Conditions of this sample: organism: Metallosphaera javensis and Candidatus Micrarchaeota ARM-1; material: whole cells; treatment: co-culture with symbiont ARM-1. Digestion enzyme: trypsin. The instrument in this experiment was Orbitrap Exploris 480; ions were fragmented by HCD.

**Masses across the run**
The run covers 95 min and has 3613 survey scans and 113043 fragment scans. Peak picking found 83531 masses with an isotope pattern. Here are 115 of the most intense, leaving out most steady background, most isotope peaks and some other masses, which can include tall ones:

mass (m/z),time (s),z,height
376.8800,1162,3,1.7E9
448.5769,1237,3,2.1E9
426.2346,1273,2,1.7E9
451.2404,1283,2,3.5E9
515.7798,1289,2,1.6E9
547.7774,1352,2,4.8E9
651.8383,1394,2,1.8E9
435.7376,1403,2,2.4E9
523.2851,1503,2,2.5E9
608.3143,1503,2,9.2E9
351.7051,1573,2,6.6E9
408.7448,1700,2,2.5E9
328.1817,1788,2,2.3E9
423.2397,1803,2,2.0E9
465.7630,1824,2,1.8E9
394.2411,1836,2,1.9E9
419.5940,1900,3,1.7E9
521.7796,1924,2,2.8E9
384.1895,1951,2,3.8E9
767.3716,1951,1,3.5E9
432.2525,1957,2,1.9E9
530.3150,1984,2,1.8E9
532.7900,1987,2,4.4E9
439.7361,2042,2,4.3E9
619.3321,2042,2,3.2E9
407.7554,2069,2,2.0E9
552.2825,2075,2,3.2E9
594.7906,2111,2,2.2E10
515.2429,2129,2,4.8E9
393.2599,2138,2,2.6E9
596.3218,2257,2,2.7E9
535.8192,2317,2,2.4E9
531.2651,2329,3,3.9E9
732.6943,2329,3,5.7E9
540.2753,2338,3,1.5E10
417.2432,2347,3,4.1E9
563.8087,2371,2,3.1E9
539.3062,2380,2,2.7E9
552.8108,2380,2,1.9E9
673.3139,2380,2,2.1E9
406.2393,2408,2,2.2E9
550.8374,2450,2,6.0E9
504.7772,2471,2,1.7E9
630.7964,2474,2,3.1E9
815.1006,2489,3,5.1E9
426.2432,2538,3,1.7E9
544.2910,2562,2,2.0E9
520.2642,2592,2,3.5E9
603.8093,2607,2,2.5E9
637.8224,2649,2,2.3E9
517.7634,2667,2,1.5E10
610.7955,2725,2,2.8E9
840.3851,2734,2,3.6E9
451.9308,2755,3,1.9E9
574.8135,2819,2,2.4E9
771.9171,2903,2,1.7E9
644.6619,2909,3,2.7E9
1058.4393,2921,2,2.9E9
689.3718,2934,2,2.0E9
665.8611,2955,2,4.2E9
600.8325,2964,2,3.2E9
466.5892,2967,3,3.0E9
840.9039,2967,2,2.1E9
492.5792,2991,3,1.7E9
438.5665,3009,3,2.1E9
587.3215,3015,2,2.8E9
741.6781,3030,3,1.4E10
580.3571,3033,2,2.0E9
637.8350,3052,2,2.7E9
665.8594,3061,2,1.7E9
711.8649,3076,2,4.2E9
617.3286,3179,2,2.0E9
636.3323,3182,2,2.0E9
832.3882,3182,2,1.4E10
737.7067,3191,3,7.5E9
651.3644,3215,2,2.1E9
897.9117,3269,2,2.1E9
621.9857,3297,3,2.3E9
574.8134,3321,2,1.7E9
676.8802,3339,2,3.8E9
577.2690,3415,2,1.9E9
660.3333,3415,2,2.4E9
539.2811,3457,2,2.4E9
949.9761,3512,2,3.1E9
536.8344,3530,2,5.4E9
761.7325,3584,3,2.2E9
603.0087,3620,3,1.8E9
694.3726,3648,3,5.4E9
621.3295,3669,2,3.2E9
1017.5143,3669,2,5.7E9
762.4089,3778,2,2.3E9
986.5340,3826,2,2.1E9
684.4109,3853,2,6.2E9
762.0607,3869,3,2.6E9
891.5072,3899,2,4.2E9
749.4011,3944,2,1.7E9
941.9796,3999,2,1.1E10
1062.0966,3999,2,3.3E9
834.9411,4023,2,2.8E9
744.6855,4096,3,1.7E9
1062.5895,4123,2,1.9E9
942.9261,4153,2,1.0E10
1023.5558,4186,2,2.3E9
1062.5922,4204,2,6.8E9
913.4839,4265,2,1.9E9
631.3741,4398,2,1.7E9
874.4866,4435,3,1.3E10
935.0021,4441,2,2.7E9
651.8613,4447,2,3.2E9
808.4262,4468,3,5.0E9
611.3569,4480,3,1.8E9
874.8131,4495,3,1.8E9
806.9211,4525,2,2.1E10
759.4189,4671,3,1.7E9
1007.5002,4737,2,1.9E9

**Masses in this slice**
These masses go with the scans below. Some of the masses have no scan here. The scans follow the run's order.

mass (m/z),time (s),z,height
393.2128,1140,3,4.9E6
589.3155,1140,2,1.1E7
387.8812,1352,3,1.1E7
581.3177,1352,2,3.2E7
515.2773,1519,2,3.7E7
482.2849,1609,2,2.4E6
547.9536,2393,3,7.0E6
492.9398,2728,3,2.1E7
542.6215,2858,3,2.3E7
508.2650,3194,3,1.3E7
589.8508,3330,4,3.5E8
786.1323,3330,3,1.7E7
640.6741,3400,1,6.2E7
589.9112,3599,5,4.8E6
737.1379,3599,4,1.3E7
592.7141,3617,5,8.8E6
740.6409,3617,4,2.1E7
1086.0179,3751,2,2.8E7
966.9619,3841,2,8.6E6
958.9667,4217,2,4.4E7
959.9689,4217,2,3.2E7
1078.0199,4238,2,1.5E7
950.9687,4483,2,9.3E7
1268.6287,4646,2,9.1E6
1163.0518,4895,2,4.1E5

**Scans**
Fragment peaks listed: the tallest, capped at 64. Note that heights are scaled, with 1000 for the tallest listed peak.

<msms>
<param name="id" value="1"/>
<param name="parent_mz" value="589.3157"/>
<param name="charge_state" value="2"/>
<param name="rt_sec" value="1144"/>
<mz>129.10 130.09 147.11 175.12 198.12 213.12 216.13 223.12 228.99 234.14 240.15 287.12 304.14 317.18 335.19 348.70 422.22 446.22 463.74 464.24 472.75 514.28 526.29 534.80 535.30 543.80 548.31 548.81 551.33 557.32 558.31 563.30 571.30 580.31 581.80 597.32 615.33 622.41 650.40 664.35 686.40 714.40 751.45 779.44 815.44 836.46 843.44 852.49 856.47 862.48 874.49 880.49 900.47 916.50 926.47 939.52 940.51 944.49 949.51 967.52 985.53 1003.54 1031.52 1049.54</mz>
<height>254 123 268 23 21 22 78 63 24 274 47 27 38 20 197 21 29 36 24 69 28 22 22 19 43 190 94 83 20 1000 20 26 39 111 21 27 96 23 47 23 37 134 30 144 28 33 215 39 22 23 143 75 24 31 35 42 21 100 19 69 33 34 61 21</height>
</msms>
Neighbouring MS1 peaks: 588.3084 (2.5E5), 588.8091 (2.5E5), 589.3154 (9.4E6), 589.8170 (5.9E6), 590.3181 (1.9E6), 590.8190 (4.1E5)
Best candidate: M(ox)RPLTVETSK
ID confidence: 99%
Runners-up: n/a
Assigned peaks: {"147.11": "y1", "234.14": "y2", "335.19": "y3", "464.24": "y4", "563.30": "y5", "664.35": "y6", "874.49": "y8", "304.14": "b2", "514.28": "b4", "615.33": "b5", "714.40": "b6", "843.44": "b7", "422.22": "b7^2", "944.49": "b8", "472.75": "b8^2", "1031.52": "b9", "129.10": "y1-18", "130.09": "y1-17", "216.13": "y2-18", "317.18": "y3-18", "446.22": "y4-18", "856.47": "y8-18", "240.15": "b2-64", "287.12": "b2-17", "551.33": "b5-64", "597.32": "b5-18", "650.40": "b6-64", "348.70": "b6-18^2", "779.44": "b7-64", "880.49": "b8-64", "926.47": "b8-18", "463.74": "b8-18^2", "967.52": "b9-64", "815.44": "a7", "916.50": "a8", "557.32": "parent-64^2", "580.31": "parent-18^2"}

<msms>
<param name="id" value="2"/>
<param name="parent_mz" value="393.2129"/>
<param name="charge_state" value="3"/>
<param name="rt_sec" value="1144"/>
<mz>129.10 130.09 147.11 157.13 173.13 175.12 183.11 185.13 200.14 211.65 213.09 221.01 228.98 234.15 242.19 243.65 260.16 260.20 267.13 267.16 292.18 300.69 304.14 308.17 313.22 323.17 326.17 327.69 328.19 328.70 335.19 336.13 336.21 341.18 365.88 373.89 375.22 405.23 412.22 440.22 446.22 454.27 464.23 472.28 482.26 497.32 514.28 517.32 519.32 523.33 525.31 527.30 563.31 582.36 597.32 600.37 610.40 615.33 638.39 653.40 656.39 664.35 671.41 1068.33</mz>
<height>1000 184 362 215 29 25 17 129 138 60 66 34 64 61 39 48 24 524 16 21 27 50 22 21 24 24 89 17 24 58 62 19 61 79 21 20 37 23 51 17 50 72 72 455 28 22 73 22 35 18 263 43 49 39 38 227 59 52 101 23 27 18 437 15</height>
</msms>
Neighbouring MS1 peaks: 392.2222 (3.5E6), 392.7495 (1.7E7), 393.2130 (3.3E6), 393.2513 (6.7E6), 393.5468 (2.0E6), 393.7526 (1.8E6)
The same neutral mass as scan 1, at another charge and at about the same time. Recurring here: scan 1's b4, b5, y1, y2, y3, y4, y5 and y6.
Best candidate: M(ox)RPLTVETSK
ID confidence: 99%
Runners-up: n/a
Assigned peaks: {"147.11": "y1", "234.15": "y2", "335.19": "y3", "464.23": "y4", "563.31": "y5", "664.35": "y6", "304.14": "b2", "514.28": "b4", "615.33": "b5", "308.17": "b5^2", "129.10": "y1-18", "130.09": "y1-17", "446.22": "y4-18", "597.32": "b5-18"}

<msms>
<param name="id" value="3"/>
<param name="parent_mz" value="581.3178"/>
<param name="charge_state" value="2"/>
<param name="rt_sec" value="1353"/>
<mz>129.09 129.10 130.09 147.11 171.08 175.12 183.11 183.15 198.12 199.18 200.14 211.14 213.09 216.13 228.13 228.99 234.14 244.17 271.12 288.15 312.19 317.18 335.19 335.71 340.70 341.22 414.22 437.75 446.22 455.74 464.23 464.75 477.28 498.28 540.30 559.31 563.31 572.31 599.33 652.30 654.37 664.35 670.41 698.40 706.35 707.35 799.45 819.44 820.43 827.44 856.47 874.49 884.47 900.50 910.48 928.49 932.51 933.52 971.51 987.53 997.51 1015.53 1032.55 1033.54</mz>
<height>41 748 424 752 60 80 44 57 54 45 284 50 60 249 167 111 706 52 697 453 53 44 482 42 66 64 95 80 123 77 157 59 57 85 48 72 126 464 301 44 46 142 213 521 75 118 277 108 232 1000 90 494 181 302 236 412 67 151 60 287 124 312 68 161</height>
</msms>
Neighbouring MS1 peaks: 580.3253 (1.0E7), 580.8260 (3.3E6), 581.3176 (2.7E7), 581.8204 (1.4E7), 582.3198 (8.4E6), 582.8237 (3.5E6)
Against scan 1, this peptide measures about 16.00 Da lighter. The peaks in common include scan 1's y1, y2, y3, y4, y5, y6 and y8. Moved by the same mass: scan 1's b2 to 288.15, b4 to 498.28, b5 to 599.33, b6 to 698.40, b7 to 827.44.
Best candidate: MRPLTVETSK
ID confidence: 99%
Runners-up: n/a
Assigned peaks: {"147.11": "y1", "234.14": "y2", "335.19": "y3", "464.23": "y4", "563.31": "y5", "664.35": "y6", "874.49": "y8", "437.75": "y8^2", "288.15": "b2", "498.28": "b4", "599.33": "b5", "698.40": "b6", "827.44": "b7", "414.22": "b7^2", "928.49": "b8", "464.75": "b8^2", "1015.53": "b9", "129.10": "y1-18", "130.09": "y1-17", "216.13": "y2-18", "317.18": "y3-18", "446.22": "y4-18", "856.47": "y8-18", "271.12": "b2-17", "340.70": "b6-18^2", "910.48": "b8-18", "455.74": "b8-18^2", "997.51": "b9-18", "670.41": "a6", "799.45": "a7", "900.50": "a8", "987.53": "a9", "572.31": "parent-18^2", "183.15": "internal PL-28", "211.14": "internal PL", "312.19": "internal PLT", "540.30": "internal PLTVE"}

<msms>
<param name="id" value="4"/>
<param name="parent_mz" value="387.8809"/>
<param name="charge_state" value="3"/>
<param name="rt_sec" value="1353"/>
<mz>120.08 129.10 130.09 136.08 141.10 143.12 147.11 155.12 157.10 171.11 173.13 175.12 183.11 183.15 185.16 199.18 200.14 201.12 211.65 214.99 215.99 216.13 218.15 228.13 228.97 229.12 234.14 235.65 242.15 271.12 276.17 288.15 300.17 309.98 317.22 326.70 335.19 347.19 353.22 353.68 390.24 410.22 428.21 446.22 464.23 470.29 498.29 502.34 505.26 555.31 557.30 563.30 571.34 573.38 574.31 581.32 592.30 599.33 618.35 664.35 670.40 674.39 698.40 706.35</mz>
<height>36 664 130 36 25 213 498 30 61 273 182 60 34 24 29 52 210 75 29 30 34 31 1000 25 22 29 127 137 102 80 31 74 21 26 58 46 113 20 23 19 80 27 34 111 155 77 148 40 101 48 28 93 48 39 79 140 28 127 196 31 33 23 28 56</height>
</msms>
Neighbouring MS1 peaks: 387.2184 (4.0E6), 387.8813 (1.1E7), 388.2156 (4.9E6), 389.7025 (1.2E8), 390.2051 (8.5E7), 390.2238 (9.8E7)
The same neutral mass as scan 3, at another charge and at about the same time. Shared peaks include scan 3's b5, b6, y1, y2, y3, y4, y5 and y6.
Best candidate: MRPLTVETSK
ID confidence: 99%
Runners-up: n/a
Assigned peaks: {"147.11": "y1", "234.14": "y2", "335.19": "y3", "464.23": "y4", "563.30": "y5", "664.35": "y6", "288.15": "b2", "498.29": "b4", "599.33": "b5", "300.17": "b5^2", "698.40": "b6", "129.10": "y1-18", "130.09": "y1-17", "216.13": "y2-18", "446.22": "y4-18", "271.12": "b2-17", "581.32": "b5-18", "470.29": "a4", "571.34": "a5"}

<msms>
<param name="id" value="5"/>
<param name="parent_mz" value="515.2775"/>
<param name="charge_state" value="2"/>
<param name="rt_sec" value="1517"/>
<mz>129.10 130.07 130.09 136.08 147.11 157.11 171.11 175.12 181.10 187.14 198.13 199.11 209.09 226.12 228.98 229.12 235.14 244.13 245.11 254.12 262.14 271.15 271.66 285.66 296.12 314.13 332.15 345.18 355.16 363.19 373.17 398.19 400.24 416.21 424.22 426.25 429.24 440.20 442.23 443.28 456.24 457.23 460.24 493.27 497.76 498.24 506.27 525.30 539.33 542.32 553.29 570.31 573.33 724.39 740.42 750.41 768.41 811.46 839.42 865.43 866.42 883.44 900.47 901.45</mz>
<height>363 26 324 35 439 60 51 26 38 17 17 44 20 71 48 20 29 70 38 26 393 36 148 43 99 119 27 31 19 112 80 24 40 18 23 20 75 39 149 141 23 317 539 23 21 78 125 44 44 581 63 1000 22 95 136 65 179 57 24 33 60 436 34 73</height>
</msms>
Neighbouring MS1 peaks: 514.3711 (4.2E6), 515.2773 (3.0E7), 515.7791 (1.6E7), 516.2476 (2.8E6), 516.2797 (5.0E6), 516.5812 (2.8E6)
Best candidate: RNWIPTDK
ID confidence: 99%
Runners-up: n/a
Assigned peaks: {"147.11": "y1", "262.14": "y2", "363.19": "y3", "460.24": "y4", "573.33": "y5", "271.15": "b2", "457.23": "b3", "570.31": "b4", "285.66": "b4^2", "768.41": "b6", "883.44": "b7", "442.23": "b7^2", "129.10": "y1-18", "130.09": "y1-17", "244.13": "y2-18", "245.11": "y2-17", "345.18": "y3-18", "254.12": "b2-17", "440.20": "b3-17", "553.29": "b4-17", "750.41": "b6-18", "865.43": "b7-18", "866.42": "b7-17", "429.24": "a3", "542.32": "a4", "740.42": "a6", "506.27": "parent-18^2", "171.11": "internal PT-28", "181.10": "internal PT-18", "199.11": "internal PT", "296.12": "internal PTD-18", "314.13": "internal PTD"}

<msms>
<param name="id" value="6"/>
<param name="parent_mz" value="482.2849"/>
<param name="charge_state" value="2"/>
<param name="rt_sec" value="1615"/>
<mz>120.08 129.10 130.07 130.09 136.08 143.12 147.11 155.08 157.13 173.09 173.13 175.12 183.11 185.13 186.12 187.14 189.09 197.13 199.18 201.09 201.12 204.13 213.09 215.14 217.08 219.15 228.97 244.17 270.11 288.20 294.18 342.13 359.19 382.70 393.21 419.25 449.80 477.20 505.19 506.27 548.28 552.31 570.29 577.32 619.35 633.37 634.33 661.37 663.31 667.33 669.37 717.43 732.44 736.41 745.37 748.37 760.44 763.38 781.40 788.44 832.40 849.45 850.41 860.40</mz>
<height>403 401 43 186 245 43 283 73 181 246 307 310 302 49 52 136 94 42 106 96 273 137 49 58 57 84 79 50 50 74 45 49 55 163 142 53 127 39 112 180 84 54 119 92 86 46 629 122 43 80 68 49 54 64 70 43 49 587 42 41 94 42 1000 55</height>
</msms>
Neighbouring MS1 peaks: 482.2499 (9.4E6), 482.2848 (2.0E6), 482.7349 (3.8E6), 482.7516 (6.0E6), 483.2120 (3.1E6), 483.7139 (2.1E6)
Best candidate: KTFNGIVGK
ID confidence: 90%
Runners-up: n/a
Assigned peaks: {"147.11": "y1", "204.13": "y2", "294.18": "y6^2", "548.28": "b5", "661.37": "b6", "760.44": "b7", "129.10": "y1-18", "130.09": "y1-17", "186.12": "y2-18", "359.19": "y7-17^2", "633.37": "a6", "732.44": "a7", "120.08": "imm F"}
Likely also present: ISEGASMIR [z=2] - y1 175.12, b2 201.12, y2 288.20, y3 419.25, y4 506.27, y5 577.32, y6 634.33, y7 763.38, y8 850.41

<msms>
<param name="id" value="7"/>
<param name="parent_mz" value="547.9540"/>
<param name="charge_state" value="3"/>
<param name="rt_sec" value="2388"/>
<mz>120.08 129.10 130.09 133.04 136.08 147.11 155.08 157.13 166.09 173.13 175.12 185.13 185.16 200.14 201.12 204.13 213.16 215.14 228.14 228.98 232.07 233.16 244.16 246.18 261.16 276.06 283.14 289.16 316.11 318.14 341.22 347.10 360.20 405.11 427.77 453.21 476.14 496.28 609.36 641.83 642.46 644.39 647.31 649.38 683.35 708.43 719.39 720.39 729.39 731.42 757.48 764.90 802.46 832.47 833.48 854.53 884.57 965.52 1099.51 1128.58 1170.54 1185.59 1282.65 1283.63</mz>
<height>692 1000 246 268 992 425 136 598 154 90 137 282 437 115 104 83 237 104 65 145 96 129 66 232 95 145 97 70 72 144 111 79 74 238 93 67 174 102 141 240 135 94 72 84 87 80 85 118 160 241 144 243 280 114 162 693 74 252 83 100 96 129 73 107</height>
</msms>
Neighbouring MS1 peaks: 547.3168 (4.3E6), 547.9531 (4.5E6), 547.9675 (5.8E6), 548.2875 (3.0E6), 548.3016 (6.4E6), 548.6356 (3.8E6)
Best candidate: IVM(ox)PGYYASFRPPK
ID confidence: 99%
Runners-up: n/a
Assigned peaks: {"147.11": "y1", "244.16": "y2", "341.22": "y3", "644.39": "y5", "731.42": "y6", "802.46": "y7", "965.52": "y8", "1128.58": "y9", "1185.59": "y10", "1282.65": "y11", "641.83": "y11^2", "213.16": "b2", "360.20": "b3", "129.10": "y1-18", "130.09": "y1-17", "1283.63": "b11-18", "185.16": "a2", "318.14": "internal PGY", "120.08": "imm F", "136.08": "imm Y"}

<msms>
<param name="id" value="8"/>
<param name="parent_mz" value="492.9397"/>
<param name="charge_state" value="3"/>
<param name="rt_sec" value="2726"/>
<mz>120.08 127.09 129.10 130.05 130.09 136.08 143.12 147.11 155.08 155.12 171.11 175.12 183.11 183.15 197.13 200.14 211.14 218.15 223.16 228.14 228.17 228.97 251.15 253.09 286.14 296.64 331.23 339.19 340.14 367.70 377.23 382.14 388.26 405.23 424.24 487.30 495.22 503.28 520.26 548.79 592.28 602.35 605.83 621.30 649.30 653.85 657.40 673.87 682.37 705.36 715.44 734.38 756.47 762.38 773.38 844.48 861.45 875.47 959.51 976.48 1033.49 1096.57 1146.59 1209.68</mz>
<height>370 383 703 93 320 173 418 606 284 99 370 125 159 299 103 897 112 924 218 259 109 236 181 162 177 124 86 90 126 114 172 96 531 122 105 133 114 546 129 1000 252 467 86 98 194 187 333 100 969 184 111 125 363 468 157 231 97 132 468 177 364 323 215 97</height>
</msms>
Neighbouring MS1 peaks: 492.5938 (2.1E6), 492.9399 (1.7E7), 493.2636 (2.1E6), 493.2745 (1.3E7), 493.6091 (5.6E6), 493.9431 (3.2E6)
Best candidate: LGPLHDEIVDGIAK
ID confidence: 99%
Runners-up: n/a
Assigned peaks: {"147.11": "y1", "218.15": "y2", "331.23": "y3", "388.26": "y4", "503.28": "y5", "602.35": "y6", "715.44": "y7", "844.48": "y8", "959.51": "y9", "1096.57": "y10", "548.79": "y10^2", "653.85": "y12^2", "682.37": "y13^2", "171.11": "b2", "762.38": "b7", "875.47": "b8", "1146.59": "b11", "129.10": "y1-18", "130.09": "y1-17", "200.14": "y2-18", "143.12": "a2", "734.38": "a7", "127.09": "internal GP-28", "155.08": "internal GP", "183.15": "internal PL-28", "211.14": "internal PL", "223.16": "internal LH-28", "251.15": "internal LH", "253.09": "internal HD", "286.14": "internal DGI", "382.14": "internal HDE", "405.23": "internal GPLH", "495.22": "internal LHDE", "592.28": "internal PLHDE", "705.36": "internal PLHDEI"}

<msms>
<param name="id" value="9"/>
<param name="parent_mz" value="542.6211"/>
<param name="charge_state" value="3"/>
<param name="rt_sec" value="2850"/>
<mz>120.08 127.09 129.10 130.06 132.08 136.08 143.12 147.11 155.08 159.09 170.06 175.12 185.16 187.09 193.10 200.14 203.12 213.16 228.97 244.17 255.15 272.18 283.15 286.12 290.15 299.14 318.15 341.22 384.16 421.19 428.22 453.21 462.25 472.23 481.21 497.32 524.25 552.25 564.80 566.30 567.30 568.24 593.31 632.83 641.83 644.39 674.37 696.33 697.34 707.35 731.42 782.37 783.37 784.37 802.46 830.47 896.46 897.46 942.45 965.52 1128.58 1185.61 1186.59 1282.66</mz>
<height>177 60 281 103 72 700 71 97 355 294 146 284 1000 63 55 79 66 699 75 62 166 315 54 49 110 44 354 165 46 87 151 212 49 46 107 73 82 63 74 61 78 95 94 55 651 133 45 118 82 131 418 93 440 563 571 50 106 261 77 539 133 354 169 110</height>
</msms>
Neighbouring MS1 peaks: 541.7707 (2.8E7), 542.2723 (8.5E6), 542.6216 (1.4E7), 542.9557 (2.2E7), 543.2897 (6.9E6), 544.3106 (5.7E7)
Against scan 7, this peptide measures about 16.00 Da lighter. The peaks in common include that scan's y5, y6, y7, y8, y9, y10, y11 and y11^2.
Best candidate: IVMPGYYASFRPPK
ID confidence: 99%
Runners-up: n/a
Assigned peaks: {"147.11": "y1", "244.17": "y2", "341.22": "y3", "497.32": "y4", "644.39": "y5", "731.42": "y6", "802.46": "y7", "965.52": "y8", "1128.58": "y9", "564.80": "y9^2", "1185.61": "y10", "593.31": "y10^2", "1282.66": "y11", "641.83": "y11^2", "428.22": "y11^3", "707.35": "y12^2", "213.16": "b2", "129.10": "y1-18", "632.83": "y11-18^2", "185.16": "a2", "127.09": "internal PG-28", "155.08": "internal PG", "286.12": "internal MPG", "318.15": "internal PGY", "384.16": "internal GYY", "462.25": "internal ASFR", "481.21": "internal PGYY", "552.25": "internal PGYYA", "120.08": "imm F", "136.08": "imm Y"}

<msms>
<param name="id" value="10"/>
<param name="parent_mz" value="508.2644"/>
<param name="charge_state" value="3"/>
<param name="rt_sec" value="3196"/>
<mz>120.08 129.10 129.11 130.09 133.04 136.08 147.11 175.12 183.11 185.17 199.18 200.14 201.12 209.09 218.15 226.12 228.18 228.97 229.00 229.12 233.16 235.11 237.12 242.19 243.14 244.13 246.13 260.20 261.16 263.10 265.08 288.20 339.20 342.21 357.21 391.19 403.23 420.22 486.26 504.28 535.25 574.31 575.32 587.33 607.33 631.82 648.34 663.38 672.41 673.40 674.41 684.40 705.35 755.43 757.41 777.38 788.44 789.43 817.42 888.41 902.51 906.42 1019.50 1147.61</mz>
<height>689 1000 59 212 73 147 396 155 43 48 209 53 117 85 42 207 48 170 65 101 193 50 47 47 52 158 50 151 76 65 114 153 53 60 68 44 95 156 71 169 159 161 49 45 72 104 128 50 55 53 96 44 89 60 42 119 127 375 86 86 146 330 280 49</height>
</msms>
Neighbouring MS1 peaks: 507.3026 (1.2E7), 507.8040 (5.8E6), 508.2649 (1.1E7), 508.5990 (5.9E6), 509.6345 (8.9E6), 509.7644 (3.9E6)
Best candidate: IFDKLEELDC(cam)IK
ID confidence: 99%
Runners-up: n/a
Assigned peaks: {"147.11": "y1", "260.20": "y2", "420.22": "y3", "535.25": "y4", "648.34": "y5", "777.38": "y6", "906.42": "y7", "1019.50": "y8", "1147.61": "y9", "574.31": "y9^2", "631.82": "y10^2", "705.35": "y11^2", "261.16": "b2", "504.28": "b4", "129.10": "y1-18", "130.09": "y1-17", "242.19": "y2-18", "888.41": "y7-18", "244.13": "b4-17^2", "233.16": "a2", "201.12": "internal LD-28", "229.12": "internal LD", "235.11": "internal FD-28", "243.14": "internal LE", "263.10": "internal FD", "357.21": "internal DKL", "120.08": "imm F", "133.04": "imm C(cam)"}

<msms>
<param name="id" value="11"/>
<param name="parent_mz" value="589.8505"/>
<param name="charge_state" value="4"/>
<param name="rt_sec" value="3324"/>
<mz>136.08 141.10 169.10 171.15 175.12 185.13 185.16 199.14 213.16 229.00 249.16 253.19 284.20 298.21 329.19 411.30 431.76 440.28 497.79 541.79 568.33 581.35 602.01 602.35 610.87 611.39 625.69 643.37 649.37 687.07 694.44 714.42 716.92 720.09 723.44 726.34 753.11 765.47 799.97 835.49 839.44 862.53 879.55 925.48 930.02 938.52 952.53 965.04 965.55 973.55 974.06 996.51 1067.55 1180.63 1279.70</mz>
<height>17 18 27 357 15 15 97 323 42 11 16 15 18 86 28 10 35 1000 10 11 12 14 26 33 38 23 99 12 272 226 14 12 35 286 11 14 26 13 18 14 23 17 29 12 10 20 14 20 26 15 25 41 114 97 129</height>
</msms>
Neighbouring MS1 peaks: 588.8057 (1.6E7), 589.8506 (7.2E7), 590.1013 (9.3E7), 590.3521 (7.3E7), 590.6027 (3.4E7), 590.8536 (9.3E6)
Best candidate: VVVIAATNRPDIIDPALLRPGR
ID confidence: 50%
Runners-up: VVVIAATNRPDILDPALLRPGR (50%)
The I/L forms fit the peaks equally well.
Assigned peaks under the best match: {"175.12": "y1", "329.19": "y3", "879.55": "y8", "440.28": "y8^2", "497.79": "y9^2", "610.87": "y11^2", "716.92": "y13^2", "568.33": "y15^3", "602.01": "y16^3", "625.69": "y17^3", "973.55": "y18^2", "649.37": "y18^3", "687.07": "y19^3", "720.09": "y20^3", "753.11": "y21^3", "199.14": "b2", "298.21": "b3", "411.30": "b4", "581.35": "y5-17", "694.44": "y6-17", "765.47": "y7-17", "862.53": "y8-17", "431.76": "y8-17^2", "965.04": "y18-17^2", "171.15": "a2", "141.10": "internal PA-28", "169.10": "internal PA", "185.16": "internal VI-28", "213.16": "internal VI", "284.20": "internal VIA", "602.35": "y16^3+i", "965.55": "y18-17^2+i"}

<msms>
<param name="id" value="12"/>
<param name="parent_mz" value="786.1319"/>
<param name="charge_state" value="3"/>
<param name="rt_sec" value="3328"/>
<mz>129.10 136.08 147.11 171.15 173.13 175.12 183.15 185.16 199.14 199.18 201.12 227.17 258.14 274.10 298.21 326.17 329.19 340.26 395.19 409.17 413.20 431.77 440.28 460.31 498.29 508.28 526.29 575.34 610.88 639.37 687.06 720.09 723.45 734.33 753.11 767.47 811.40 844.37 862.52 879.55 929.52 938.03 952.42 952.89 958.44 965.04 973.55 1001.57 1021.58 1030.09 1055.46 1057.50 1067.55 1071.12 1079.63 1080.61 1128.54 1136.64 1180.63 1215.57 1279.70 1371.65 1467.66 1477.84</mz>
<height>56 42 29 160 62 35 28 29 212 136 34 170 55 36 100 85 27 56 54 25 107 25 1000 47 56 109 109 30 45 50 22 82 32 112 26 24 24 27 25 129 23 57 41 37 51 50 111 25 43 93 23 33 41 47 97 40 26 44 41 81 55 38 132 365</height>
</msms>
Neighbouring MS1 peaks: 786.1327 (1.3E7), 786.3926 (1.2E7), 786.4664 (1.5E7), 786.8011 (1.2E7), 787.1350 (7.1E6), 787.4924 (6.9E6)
Best candidate: VVVIAATNRPDIIDPALLRPGR
ID confidence: 45%
Runners-up: VVVIAATNRPDILDPALLRPGR (45%)
The I/L forms fit the peaks equally well.
Assigned peaks under the best match: {"175.12": "y1", "329.19": "y3", "879.55": "y8", "440.28": "y8^2", "610.88": "y11^2", "938.03": "y17^2", "973.55": "y18^2", "1030.09": "y19^2", "687.06": "y19^3", "1079.63": "y20^2", "720.09": "y20^3", "753.11": "y21^3", "199.14": "b2", "298.21": "b3", "1136.64": "b11", "1477.84": "b14", "862.52": "y8-17", "431.77": "y8-17^2", "929.52": "y17-17^2", "965.04": "y18-17^2", "1021.58": "y19-17^2", "1071.12": "y20-17^2", "171.15": "a2", "199.18": "internal II-28", "227.17": "internal II", "326.17": "internal PDI"}

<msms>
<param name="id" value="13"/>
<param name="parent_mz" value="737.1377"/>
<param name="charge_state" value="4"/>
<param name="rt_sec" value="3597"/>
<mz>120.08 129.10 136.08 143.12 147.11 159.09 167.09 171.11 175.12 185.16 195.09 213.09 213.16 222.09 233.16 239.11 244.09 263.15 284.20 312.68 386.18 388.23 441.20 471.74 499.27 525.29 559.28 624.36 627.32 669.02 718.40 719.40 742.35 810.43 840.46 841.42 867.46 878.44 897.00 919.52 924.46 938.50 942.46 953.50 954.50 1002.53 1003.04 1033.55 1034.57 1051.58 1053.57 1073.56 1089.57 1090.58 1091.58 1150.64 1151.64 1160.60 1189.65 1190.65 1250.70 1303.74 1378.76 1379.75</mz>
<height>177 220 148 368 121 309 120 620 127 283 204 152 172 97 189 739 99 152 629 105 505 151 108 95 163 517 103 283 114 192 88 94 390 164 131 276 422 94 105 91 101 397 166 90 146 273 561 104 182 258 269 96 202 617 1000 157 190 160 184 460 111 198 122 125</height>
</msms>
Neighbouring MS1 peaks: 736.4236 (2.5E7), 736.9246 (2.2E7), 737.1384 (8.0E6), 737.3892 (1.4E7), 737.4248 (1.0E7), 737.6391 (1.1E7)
Best candidate: THFIQDVTPDLDGKEVVLAGWVHNVR
ID confidence: 99%
Runners-up: n/a
Assigned peaks: {"175.12": "y1", "388.23": "y3", "525.29": "y4", "263.15": "y4^2", "624.36": "y5", "312.68": "y5^2", "810.43": "y6", "867.46": "y7", "938.50": "y8", "1051.58": "y9", "1150.64": "y10", "1378.76": "y12", "1002.53": "y18^2", "239.11": "b2", "386.18": "b3", "499.27": "b4", "627.32": "b5", "742.35": "b6", "841.42": "b7", "942.46": "b8", "471.74": "b8^2", "924.46": "b25^3", "1034.57": "y9-17", "185.16": "internal VL-28", "213.09": "internal PD", "213.16": "internal VL", "244.09": "internal QD", "284.20": "internal VLA", "441.20": "internal PDLD", "120.08": "imm F", "159.09": "imm W", "1003.04": "y18^2+i", "1151.64": "y10+i", "1379.75": "y12+i"}

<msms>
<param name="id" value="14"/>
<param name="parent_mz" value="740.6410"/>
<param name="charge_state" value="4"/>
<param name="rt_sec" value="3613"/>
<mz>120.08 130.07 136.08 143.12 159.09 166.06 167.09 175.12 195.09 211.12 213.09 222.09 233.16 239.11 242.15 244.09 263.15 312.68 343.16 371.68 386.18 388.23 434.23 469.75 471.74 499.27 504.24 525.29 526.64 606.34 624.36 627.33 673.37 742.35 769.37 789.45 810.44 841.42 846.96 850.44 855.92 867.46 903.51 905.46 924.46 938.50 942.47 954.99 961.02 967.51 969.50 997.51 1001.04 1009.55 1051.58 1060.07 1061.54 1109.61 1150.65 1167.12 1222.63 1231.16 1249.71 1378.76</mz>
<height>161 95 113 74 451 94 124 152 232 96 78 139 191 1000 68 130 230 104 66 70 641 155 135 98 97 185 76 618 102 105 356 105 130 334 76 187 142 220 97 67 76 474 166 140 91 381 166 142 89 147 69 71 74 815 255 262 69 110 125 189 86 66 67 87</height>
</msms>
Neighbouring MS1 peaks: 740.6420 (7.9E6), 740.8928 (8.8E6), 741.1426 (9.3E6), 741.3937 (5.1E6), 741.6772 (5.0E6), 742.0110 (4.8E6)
Against scan 13, this peptide measures about 14.01 Da heavier. Recurring here: scan 13's y5, y5^2, y6, y7, y8, y9, y10 and y12. Moved by the same mass, divided by the ion's charge: scan 13's y18^2 to 1009.55.
Best candidate: THFIQDVTPDLDGK(me)EVVLAGWVHNVR
ID confidence: 80%
Runners-up: n/a
Assigned peaks: {"175.12": "y1", "388.23": "y3", "525.29": "y4", "263.15": "y4^2", "624.36": "y5", "312.68": "y5^2", "810.44": "y6", "867.46": "y7", "434.23": "y7^2", "938.50": "y8", "469.75": "y8^2", "1051.58": "y9", "1150.65": "y10", "1249.71": "y11", "1378.76": "y12", "789.45": "y14^2", "526.64": "y14^3", "846.96": "y15^2", "903.51": "y16^2", "961.02": "y17^2", "1009.55": "y18^2", "673.37": "y18^3", "1060.07": "y19^2", "1109.61": "y20^2", "1167.12": "y21^2", "239.11": "b2", "386.18": "b3", "499.27": "b4", "627.33": "b5", "742.35": "b6", "371.68": "b6^2", "841.42": "b7", "942.47": "b8", "471.74": "b8^2", "855.92": "b15^2", "905.46": "b16^2", "954.99": "b17^2", "850.44": "y7-17", "1001.04": "y18-17^2", "1222.63": "y22-17^2", "924.46": "b8-18", "211.12": "a2", "213.09": "internal PD", "242.15": "internal IQ", "343.16": "internal QDV", "504.24": "internal FIQD", "120.08": "imm F", "159.09": "imm W"}

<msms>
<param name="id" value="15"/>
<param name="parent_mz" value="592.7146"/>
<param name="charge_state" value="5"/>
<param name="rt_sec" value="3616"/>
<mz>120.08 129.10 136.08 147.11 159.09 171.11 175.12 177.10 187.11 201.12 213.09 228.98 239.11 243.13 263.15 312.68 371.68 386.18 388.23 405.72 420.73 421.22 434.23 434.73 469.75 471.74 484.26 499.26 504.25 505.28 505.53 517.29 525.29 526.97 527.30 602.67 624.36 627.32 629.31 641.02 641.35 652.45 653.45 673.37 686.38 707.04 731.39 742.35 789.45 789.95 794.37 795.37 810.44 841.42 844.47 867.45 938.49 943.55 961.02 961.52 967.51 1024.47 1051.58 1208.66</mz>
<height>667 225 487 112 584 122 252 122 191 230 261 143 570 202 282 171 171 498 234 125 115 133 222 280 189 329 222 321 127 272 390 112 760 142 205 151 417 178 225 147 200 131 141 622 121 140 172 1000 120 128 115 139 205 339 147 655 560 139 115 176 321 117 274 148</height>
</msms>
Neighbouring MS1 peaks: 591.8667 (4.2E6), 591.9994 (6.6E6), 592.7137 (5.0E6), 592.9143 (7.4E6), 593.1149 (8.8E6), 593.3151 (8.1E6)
Relative to scan 13, the neutral mass is about 14.01 Da heavier. Recurring here: that scan's y4, y4^2, y5, y5^2, y6, y7, y8 and y9.
Best candidate: THFIQDVTPDLDGK(me)EVVLAGWVHNVR
ID confidence: 60%
Runners-up: THFIQDVTPDLDGKE(me)VVLAGWVHNVR (20%)
The peaks do not settle the modification site.
Assigned peaks under the best match: {"175.12": "y1", "388.23": "y3", "525.29": "y4", "263.15": "y4^2", "624.36": "y5", "312.68": "y5^2", "810.44": "y6", "405.72": "y6^2", "867.45": "y7", "434.23": "y7^2", "938.49": "y8", "469.75": "y8^2", "1051.58": "y9", "789.45": "y14^2", "602.67": "y16^3", "961.02": "y17^2", "641.02": "y17^3", "673.37": "y18^3", "707.04": "y19^3", "239.11": "b2", "386.18": "b3", "499.26": "b4", "627.32": "b5", "742.35": "b6", "371.68": "b6^2", "841.42": "b7", "421.22": "b7^2", "471.74": "b8^2", "201.12": "internal VT", "213.09": "internal PD", "504.25": "internal FIQD", "120.08": "imm F", "159.09": "imm W", "641.35": "y17^3+i", "789.95": "y14^2+i", "961.52": "y17^2+i"}

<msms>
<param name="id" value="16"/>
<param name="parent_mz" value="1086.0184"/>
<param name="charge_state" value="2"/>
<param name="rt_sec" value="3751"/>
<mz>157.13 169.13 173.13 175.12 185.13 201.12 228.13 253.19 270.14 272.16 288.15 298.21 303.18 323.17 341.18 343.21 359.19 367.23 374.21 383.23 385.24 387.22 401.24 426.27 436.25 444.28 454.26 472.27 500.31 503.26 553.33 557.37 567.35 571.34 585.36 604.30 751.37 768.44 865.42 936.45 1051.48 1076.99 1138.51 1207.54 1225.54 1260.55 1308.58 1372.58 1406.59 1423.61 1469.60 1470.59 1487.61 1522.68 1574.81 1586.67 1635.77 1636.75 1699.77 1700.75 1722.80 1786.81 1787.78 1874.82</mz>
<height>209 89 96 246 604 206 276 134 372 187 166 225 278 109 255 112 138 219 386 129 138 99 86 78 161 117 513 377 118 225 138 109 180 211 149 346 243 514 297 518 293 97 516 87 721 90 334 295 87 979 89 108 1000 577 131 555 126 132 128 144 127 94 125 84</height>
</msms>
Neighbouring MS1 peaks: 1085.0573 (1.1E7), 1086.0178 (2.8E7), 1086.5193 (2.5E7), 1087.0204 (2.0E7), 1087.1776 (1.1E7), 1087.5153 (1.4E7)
Best candidate: IALSSLVDM(ox)SSDANFTEAGAR
ID confidence: 99%
Runners-up: n/a
Assigned peaks: {"175.12": "y1", "303.18": "y3", "374.21": "y4", "503.26": "y5", "604.30": "y6", "751.37": "y7", "865.42": "y8", "936.45": "y9", "1051.48": "y10", "1138.51": "y11", "1225.54": "y12", "1372.58": "y13", "1487.61": "y14", "1586.67": "y15", "185.13": "b2", "298.21": "b3", "385.24": "b4", "472.27": "b5", "585.36": "b6", "1207.54": "y12-18", "1308.58": "y13-64", "1423.61": "y14-64", "1469.60": "y14-18", "1470.59": "y14-17", "1522.68": "y15-64", "1635.77": "y16-64", "1722.80": "y17-64", "367.23": "b4-18", "454.26": "b5-18", "567.35": "b6-18", "157.13": "a2", "444.28": "a5", "557.37": "a6", "173.13": "internal LS-28", "201.12": "internal LS", "270.14": "internal LSS-18", "288.15": "internal LSS", "387.22": "internal SSLV", "401.24": "internal LSSL"}

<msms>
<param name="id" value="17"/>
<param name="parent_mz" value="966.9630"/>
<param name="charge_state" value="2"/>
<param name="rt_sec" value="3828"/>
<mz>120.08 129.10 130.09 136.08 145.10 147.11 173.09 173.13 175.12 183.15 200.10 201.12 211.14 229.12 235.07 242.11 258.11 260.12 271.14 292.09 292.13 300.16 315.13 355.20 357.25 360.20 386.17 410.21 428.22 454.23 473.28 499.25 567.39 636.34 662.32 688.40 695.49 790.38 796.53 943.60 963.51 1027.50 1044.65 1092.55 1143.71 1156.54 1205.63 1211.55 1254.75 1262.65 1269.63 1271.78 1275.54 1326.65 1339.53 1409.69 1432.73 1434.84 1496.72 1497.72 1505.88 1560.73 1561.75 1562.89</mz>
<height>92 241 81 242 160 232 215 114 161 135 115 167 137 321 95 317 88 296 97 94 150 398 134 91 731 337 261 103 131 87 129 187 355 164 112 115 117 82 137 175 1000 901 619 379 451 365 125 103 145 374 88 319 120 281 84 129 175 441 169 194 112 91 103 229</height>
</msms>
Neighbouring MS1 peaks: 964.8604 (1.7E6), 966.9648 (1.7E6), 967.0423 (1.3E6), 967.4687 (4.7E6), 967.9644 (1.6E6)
Best candidate: TASISM(ox)GLEPFM(ox)YIGGAR
ID confidence: 99%
Runners-up: n/a
Assigned peaks: {"175.12": "y1", "360.20": "y4", "473.28": "y5", "636.34": "y6", "1027.50": "y9", "1156.54": "y10", "1269.63": "y11", "1326.65": "y12", "1560.73": "y14", "173.09": "b2", "260.12": "b3", "963.51": "y9-64", "1092.55": "y10-64", "1205.63": "y11-64", "1262.65": "y12-64", "1409.69": "y13-64", "1496.72": "y14-64", "242.11": "b3-18", "355.20": "b4-18", "145.10": "a2", "292.09": "internal SM(ox)G", "300.16": "internal GLE", "120.08": "imm F", "136.08": "imm Y", "1497.72": "y14-64+i"}

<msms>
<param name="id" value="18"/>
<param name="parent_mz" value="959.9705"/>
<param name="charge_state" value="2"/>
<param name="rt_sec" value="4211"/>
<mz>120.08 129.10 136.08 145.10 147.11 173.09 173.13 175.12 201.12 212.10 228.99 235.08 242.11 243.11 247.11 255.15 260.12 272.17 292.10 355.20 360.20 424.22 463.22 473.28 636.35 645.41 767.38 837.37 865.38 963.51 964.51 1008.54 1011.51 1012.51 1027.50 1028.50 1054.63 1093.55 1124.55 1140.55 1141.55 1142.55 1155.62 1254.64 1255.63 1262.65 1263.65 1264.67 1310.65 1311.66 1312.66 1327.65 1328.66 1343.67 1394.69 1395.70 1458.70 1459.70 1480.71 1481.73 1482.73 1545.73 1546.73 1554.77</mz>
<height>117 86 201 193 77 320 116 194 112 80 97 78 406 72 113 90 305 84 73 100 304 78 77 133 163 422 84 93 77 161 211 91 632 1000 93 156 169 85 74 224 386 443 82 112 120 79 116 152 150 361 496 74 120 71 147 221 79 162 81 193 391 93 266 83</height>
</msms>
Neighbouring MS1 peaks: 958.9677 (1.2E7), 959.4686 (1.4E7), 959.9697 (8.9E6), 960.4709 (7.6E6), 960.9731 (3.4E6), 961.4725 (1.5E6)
Best candidate: TASISM(ox)GLEPFMYIGGAR isolated at M+2
ID confidence: 99%
Runners-up: n/a
Assigned peaks: {"175.12": "y1", "360.20": "y4", "473.28": "y5", "636.35": "y6", "767.38": "y7", "1011.51": "y9", "1140.55": "y10", "1310.65": "y12", "173.09": "b2", "260.12": "b3", "242.11": "b3-18", "355.20": "b4-18", "145.10": "a2", "292.10": "internal SM(ox)G", "120.08": "imm F", "136.08": "imm Y", "1012.51": "y9+i", "1141.55": "y10+i", "1142.55": "y10+2i", "1311.66": "y12+i", "1312.66": "y12+2i"}

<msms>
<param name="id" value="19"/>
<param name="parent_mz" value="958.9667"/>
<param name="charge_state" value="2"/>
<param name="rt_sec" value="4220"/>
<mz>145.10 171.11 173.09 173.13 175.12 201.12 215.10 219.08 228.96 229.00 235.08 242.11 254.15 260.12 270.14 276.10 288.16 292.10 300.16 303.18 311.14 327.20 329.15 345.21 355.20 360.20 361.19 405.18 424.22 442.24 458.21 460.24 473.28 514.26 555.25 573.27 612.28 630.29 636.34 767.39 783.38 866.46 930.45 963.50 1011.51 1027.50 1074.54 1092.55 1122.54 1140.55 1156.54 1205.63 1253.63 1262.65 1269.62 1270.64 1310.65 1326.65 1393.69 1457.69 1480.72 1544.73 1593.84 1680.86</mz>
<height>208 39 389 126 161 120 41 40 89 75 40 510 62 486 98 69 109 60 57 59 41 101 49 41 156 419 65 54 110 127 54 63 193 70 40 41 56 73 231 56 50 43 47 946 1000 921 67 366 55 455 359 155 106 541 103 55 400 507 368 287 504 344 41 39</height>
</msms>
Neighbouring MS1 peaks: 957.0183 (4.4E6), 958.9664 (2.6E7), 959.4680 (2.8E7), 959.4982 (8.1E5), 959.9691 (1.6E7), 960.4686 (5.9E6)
Against scan 17, this peptide measures about 15.99 Da lighter. Shared peaks include scan 17's y1, y4, y5, y6, y9, y10, y11 and y12. Shifted by that mass: scan 17's y14 to 1544.73.
Best candidate: TASISMGLEPFM(ox)YIGGAR
ID confidence: 98%
Runners-up: n/a
Assigned peaks: {"175.12": "y1", "303.18": "y3", "360.20": "y4", "473.28": "y5", "636.34": "y6", "783.38": "y7", "930.45": "y8", "1027.50": "y9", "514.26": "y9^2", "1156.54": "y10", "1269.62": "y11", "1326.65": "y12", "1457.69": "y13", "1544.73": "y14", "173.09": "b2", "260.12": "b3", "460.24": "b5", "963.50": "y9-64", "1092.55": "y10-64", "1205.63": "y11-64", "1262.65": "y12-64", "1393.69": "y13-64", "1480.72": "y14-64", "242.11": "b3-18", "355.20": "b4-18", "573.27": "b6-18", "630.29": "b7-18", "145.10": "a2", "171.11": "internal GL", "173.13": "internal SI-28", "201.12": "internal SI", "219.08": "internal SM", "270.14": "internal SIS-18", "276.10": "internal SMG", "288.16": "internal SIS", "300.16": "internal GLE"}

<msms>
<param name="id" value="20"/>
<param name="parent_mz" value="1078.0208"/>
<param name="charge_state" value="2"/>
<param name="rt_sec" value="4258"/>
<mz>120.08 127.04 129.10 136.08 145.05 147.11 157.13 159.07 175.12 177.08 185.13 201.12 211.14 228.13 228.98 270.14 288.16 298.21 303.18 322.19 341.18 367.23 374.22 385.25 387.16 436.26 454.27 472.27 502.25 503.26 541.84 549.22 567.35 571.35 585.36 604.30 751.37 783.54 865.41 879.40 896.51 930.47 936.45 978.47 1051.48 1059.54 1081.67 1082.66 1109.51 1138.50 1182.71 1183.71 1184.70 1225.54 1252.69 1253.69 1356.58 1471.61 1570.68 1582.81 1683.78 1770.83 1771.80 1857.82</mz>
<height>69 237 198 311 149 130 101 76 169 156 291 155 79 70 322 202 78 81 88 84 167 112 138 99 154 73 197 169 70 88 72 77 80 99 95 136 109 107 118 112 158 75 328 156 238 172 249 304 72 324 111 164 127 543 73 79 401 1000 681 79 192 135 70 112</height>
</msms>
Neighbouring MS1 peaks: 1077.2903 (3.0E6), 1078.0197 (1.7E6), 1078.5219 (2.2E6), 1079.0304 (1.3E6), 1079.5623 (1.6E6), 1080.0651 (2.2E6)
Against scan 16, this peptide measures about 16.00 Da lighter. Recurring here: that scan's y5, y6, y7, y8, y9, y10, y11 and y12. Shifted by that mass: scan 16's y13 to 1356.58, y14 to 1471.61, y15 to 1570.68.
Best candidate: IALSSLVDMSSDANFTEAGAR
ID confidence: 99%
Runners-up: n/a
Assigned peaks: {"175.12": "y1", "303.18": "y3", "374.22": "y4", "503.26": "y5", "604.30": "y6", "751.37": "y7", "865.41": "y8", "936.45": "y9", "1051.48": "y10", "1138.50": "y11", "1225.54": "y12", "1356.58": "y13", "1471.61": "y14", "1570.68": "y15", "1683.78": "y16", "1857.82": "y18", "185.13": "b2", "298.21": "b3", "385.25": "b4", "472.27": "b5", "585.36": "b6", "367.23": "b4-18", "454.27": "b5-18", "567.35": "b6-18", "157.13": "a2", "201.12": "internal LS", "270.14": "internal LSS-18", "288.16": "internal LSS", "120.08": "imm F"}

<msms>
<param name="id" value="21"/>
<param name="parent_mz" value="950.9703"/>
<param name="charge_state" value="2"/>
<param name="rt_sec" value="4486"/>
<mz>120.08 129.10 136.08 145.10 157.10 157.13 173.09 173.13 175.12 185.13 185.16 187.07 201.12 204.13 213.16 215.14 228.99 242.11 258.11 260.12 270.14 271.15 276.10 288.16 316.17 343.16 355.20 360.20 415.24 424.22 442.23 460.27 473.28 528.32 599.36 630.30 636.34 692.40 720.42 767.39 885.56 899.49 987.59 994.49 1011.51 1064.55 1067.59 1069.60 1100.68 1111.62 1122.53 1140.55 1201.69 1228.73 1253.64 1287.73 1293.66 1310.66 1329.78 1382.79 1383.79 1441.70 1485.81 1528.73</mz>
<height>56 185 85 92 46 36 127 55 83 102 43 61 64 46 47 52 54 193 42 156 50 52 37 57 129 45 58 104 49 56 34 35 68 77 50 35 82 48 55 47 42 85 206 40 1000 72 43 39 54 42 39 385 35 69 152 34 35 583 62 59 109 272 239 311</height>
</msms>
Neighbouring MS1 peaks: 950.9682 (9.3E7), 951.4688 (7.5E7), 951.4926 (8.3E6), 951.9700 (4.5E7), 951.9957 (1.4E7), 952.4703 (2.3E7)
Against scan 19, this peptide measures about 15.99 Da lighter. Shared peaks include scan 19's b2, b3, y1, y4, y5 and y6. Moved by the same mass: that scan's y7 to 767.39, y9 to 1011.51, y10 to 1140.55, y11 to 1253.64, y12 to 1310.66.
Best candidate: TASISMGLEPFMYIGGAR
ID confidence: 99%
Runners-up: n/a
Assigned peaks: {"175.12": "y1", "360.20": "y4", "473.28": "y5", "636.34": "y6", "767.39": "y7", "1011.51": "y9", "1140.55": "y10", "1253.64": "y11", "1310.66": "y12", "1441.70": "y13", "1528.73": "y14", "173.09": "b2", "260.12": "b3", "994.49": "y9-17", "1122.53": "y10-18", "242.11": "b3-18", "355.20": "b4-18", "442.23": "b5-18", "630.30": "b7-18", "145.10": "a2", "173.13": "internal SI-28", "201.12": "internal SI", "276.10": "internal SMG", "120.08": "imm F", "136.08": "imm Y"}

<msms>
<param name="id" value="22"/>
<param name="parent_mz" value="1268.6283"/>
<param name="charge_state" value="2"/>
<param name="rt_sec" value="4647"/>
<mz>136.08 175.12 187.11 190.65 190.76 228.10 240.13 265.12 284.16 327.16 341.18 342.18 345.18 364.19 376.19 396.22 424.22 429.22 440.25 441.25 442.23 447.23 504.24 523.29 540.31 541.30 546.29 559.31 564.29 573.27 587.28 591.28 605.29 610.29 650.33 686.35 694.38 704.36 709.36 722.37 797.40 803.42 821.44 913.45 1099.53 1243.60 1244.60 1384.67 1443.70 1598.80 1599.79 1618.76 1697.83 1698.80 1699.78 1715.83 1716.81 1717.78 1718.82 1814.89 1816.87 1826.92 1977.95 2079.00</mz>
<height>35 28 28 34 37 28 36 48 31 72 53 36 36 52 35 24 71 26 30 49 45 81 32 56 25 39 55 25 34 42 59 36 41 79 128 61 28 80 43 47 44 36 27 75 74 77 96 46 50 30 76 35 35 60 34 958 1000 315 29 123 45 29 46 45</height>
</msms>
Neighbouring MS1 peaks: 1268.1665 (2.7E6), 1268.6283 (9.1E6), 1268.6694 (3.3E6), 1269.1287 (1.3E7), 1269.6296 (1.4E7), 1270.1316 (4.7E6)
Best candidate: VSASITYVPSFDGLWGFVYAS(fo)NK
ID confidence: 85%
Runners-up: n/a
Assigned peaks: {"447.23": "y4", "610.29": "y5", "709.36": "y6", "913.45": "y8", "1099.53": "y9", "1384.67": "y12", "1618.76": "y14", "1715.83": "y15", "1814.89": "y16", "1977.95": "y17", "2079.00": "y18", "187.11": "b2", "345.18": "b4", "559.31": "b6", "722.37": "b7", "821.44": "b8", "429.22": "y4-18", "1697.83": "y15-18", "1698.80": "y15-17", "240.13": "b3-18", "327.16": "b4-18", "440.25": "b5-18", "541.30": "b6-18", "704.36": "b7-18", "803.42": "b8-18", "694.38": "a7", "136.08": "imm Y"}

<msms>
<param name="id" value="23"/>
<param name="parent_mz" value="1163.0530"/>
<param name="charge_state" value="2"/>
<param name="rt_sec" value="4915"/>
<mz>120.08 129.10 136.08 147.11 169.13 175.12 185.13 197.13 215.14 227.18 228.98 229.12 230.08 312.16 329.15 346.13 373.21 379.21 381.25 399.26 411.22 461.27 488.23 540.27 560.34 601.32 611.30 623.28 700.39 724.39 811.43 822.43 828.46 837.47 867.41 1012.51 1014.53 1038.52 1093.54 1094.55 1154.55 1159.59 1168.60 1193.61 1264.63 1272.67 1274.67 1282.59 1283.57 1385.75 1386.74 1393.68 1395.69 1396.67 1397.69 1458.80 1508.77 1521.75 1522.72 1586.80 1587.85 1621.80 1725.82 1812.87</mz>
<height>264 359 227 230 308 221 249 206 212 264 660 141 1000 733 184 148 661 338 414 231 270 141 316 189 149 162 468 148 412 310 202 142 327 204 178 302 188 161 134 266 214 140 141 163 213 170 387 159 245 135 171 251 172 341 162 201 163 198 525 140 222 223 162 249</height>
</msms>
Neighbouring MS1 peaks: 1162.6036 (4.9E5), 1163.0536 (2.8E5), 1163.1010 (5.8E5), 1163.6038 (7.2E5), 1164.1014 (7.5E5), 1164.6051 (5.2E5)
Best candidate: unassigned
A peptide near this m/z would explain some peaks: LALTISSELLEDTDFDVNTVK [z=2] - y1 147.11, b2 185.13, b4 399.26, y4 461.27, y5 560.34, y7 822.43, y11 1282.59, b13 1386.74

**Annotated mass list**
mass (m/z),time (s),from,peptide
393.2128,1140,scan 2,M(ox)RPLTVETSK
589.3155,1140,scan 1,M(ox)RPLTVETSK
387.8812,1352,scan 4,MRPLTVETSK
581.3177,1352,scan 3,MRPLTVETSK
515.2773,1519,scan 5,RNWIPTDK
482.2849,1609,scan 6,KTFNGIVGK
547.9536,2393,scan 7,IVM(ox)PGYYASFRPPK
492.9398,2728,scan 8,LGPLHDEIVDGIAK
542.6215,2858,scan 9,IVMPGYYASFRPPK
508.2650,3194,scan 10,IFDKLEELDC(cam)IK
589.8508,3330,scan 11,VVVIAATNRPDIIDPALLRPGR (I or L uncertain)
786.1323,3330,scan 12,VVVIAATNRPDIIDPALLRPGR (I or L uncertain)
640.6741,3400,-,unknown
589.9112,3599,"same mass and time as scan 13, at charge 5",THFIQDVTPDLDGKEVVLAGWVHNVR
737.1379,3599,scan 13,THFIQDVTPDLDGKEVVLAGWVHNVR
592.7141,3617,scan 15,THFIQDVTPDLDGK(me)EVVLAGWVHNVR (uncertain)
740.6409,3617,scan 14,THFIQDVTPDLDGK(me)EVVLAGWVHNVR (uncertain)
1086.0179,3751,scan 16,IALSSLVDM(ox)SSDANFTEAGAR
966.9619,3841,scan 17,TASISM(ox)GLEPFM(ox)YIGGAR
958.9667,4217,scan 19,TASISMGLEPFM(ox)YIGGAR
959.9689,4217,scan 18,TASISM(ox)GLEPFMYIGGAR isolated at M+2
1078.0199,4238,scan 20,IALSSLVDMSSDANFTEAGAR
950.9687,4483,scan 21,TASISMGLEPFMYIGGAR
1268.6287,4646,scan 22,VSASITYVPSFDGLWGFVYAS(fo)NK
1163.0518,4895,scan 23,unknown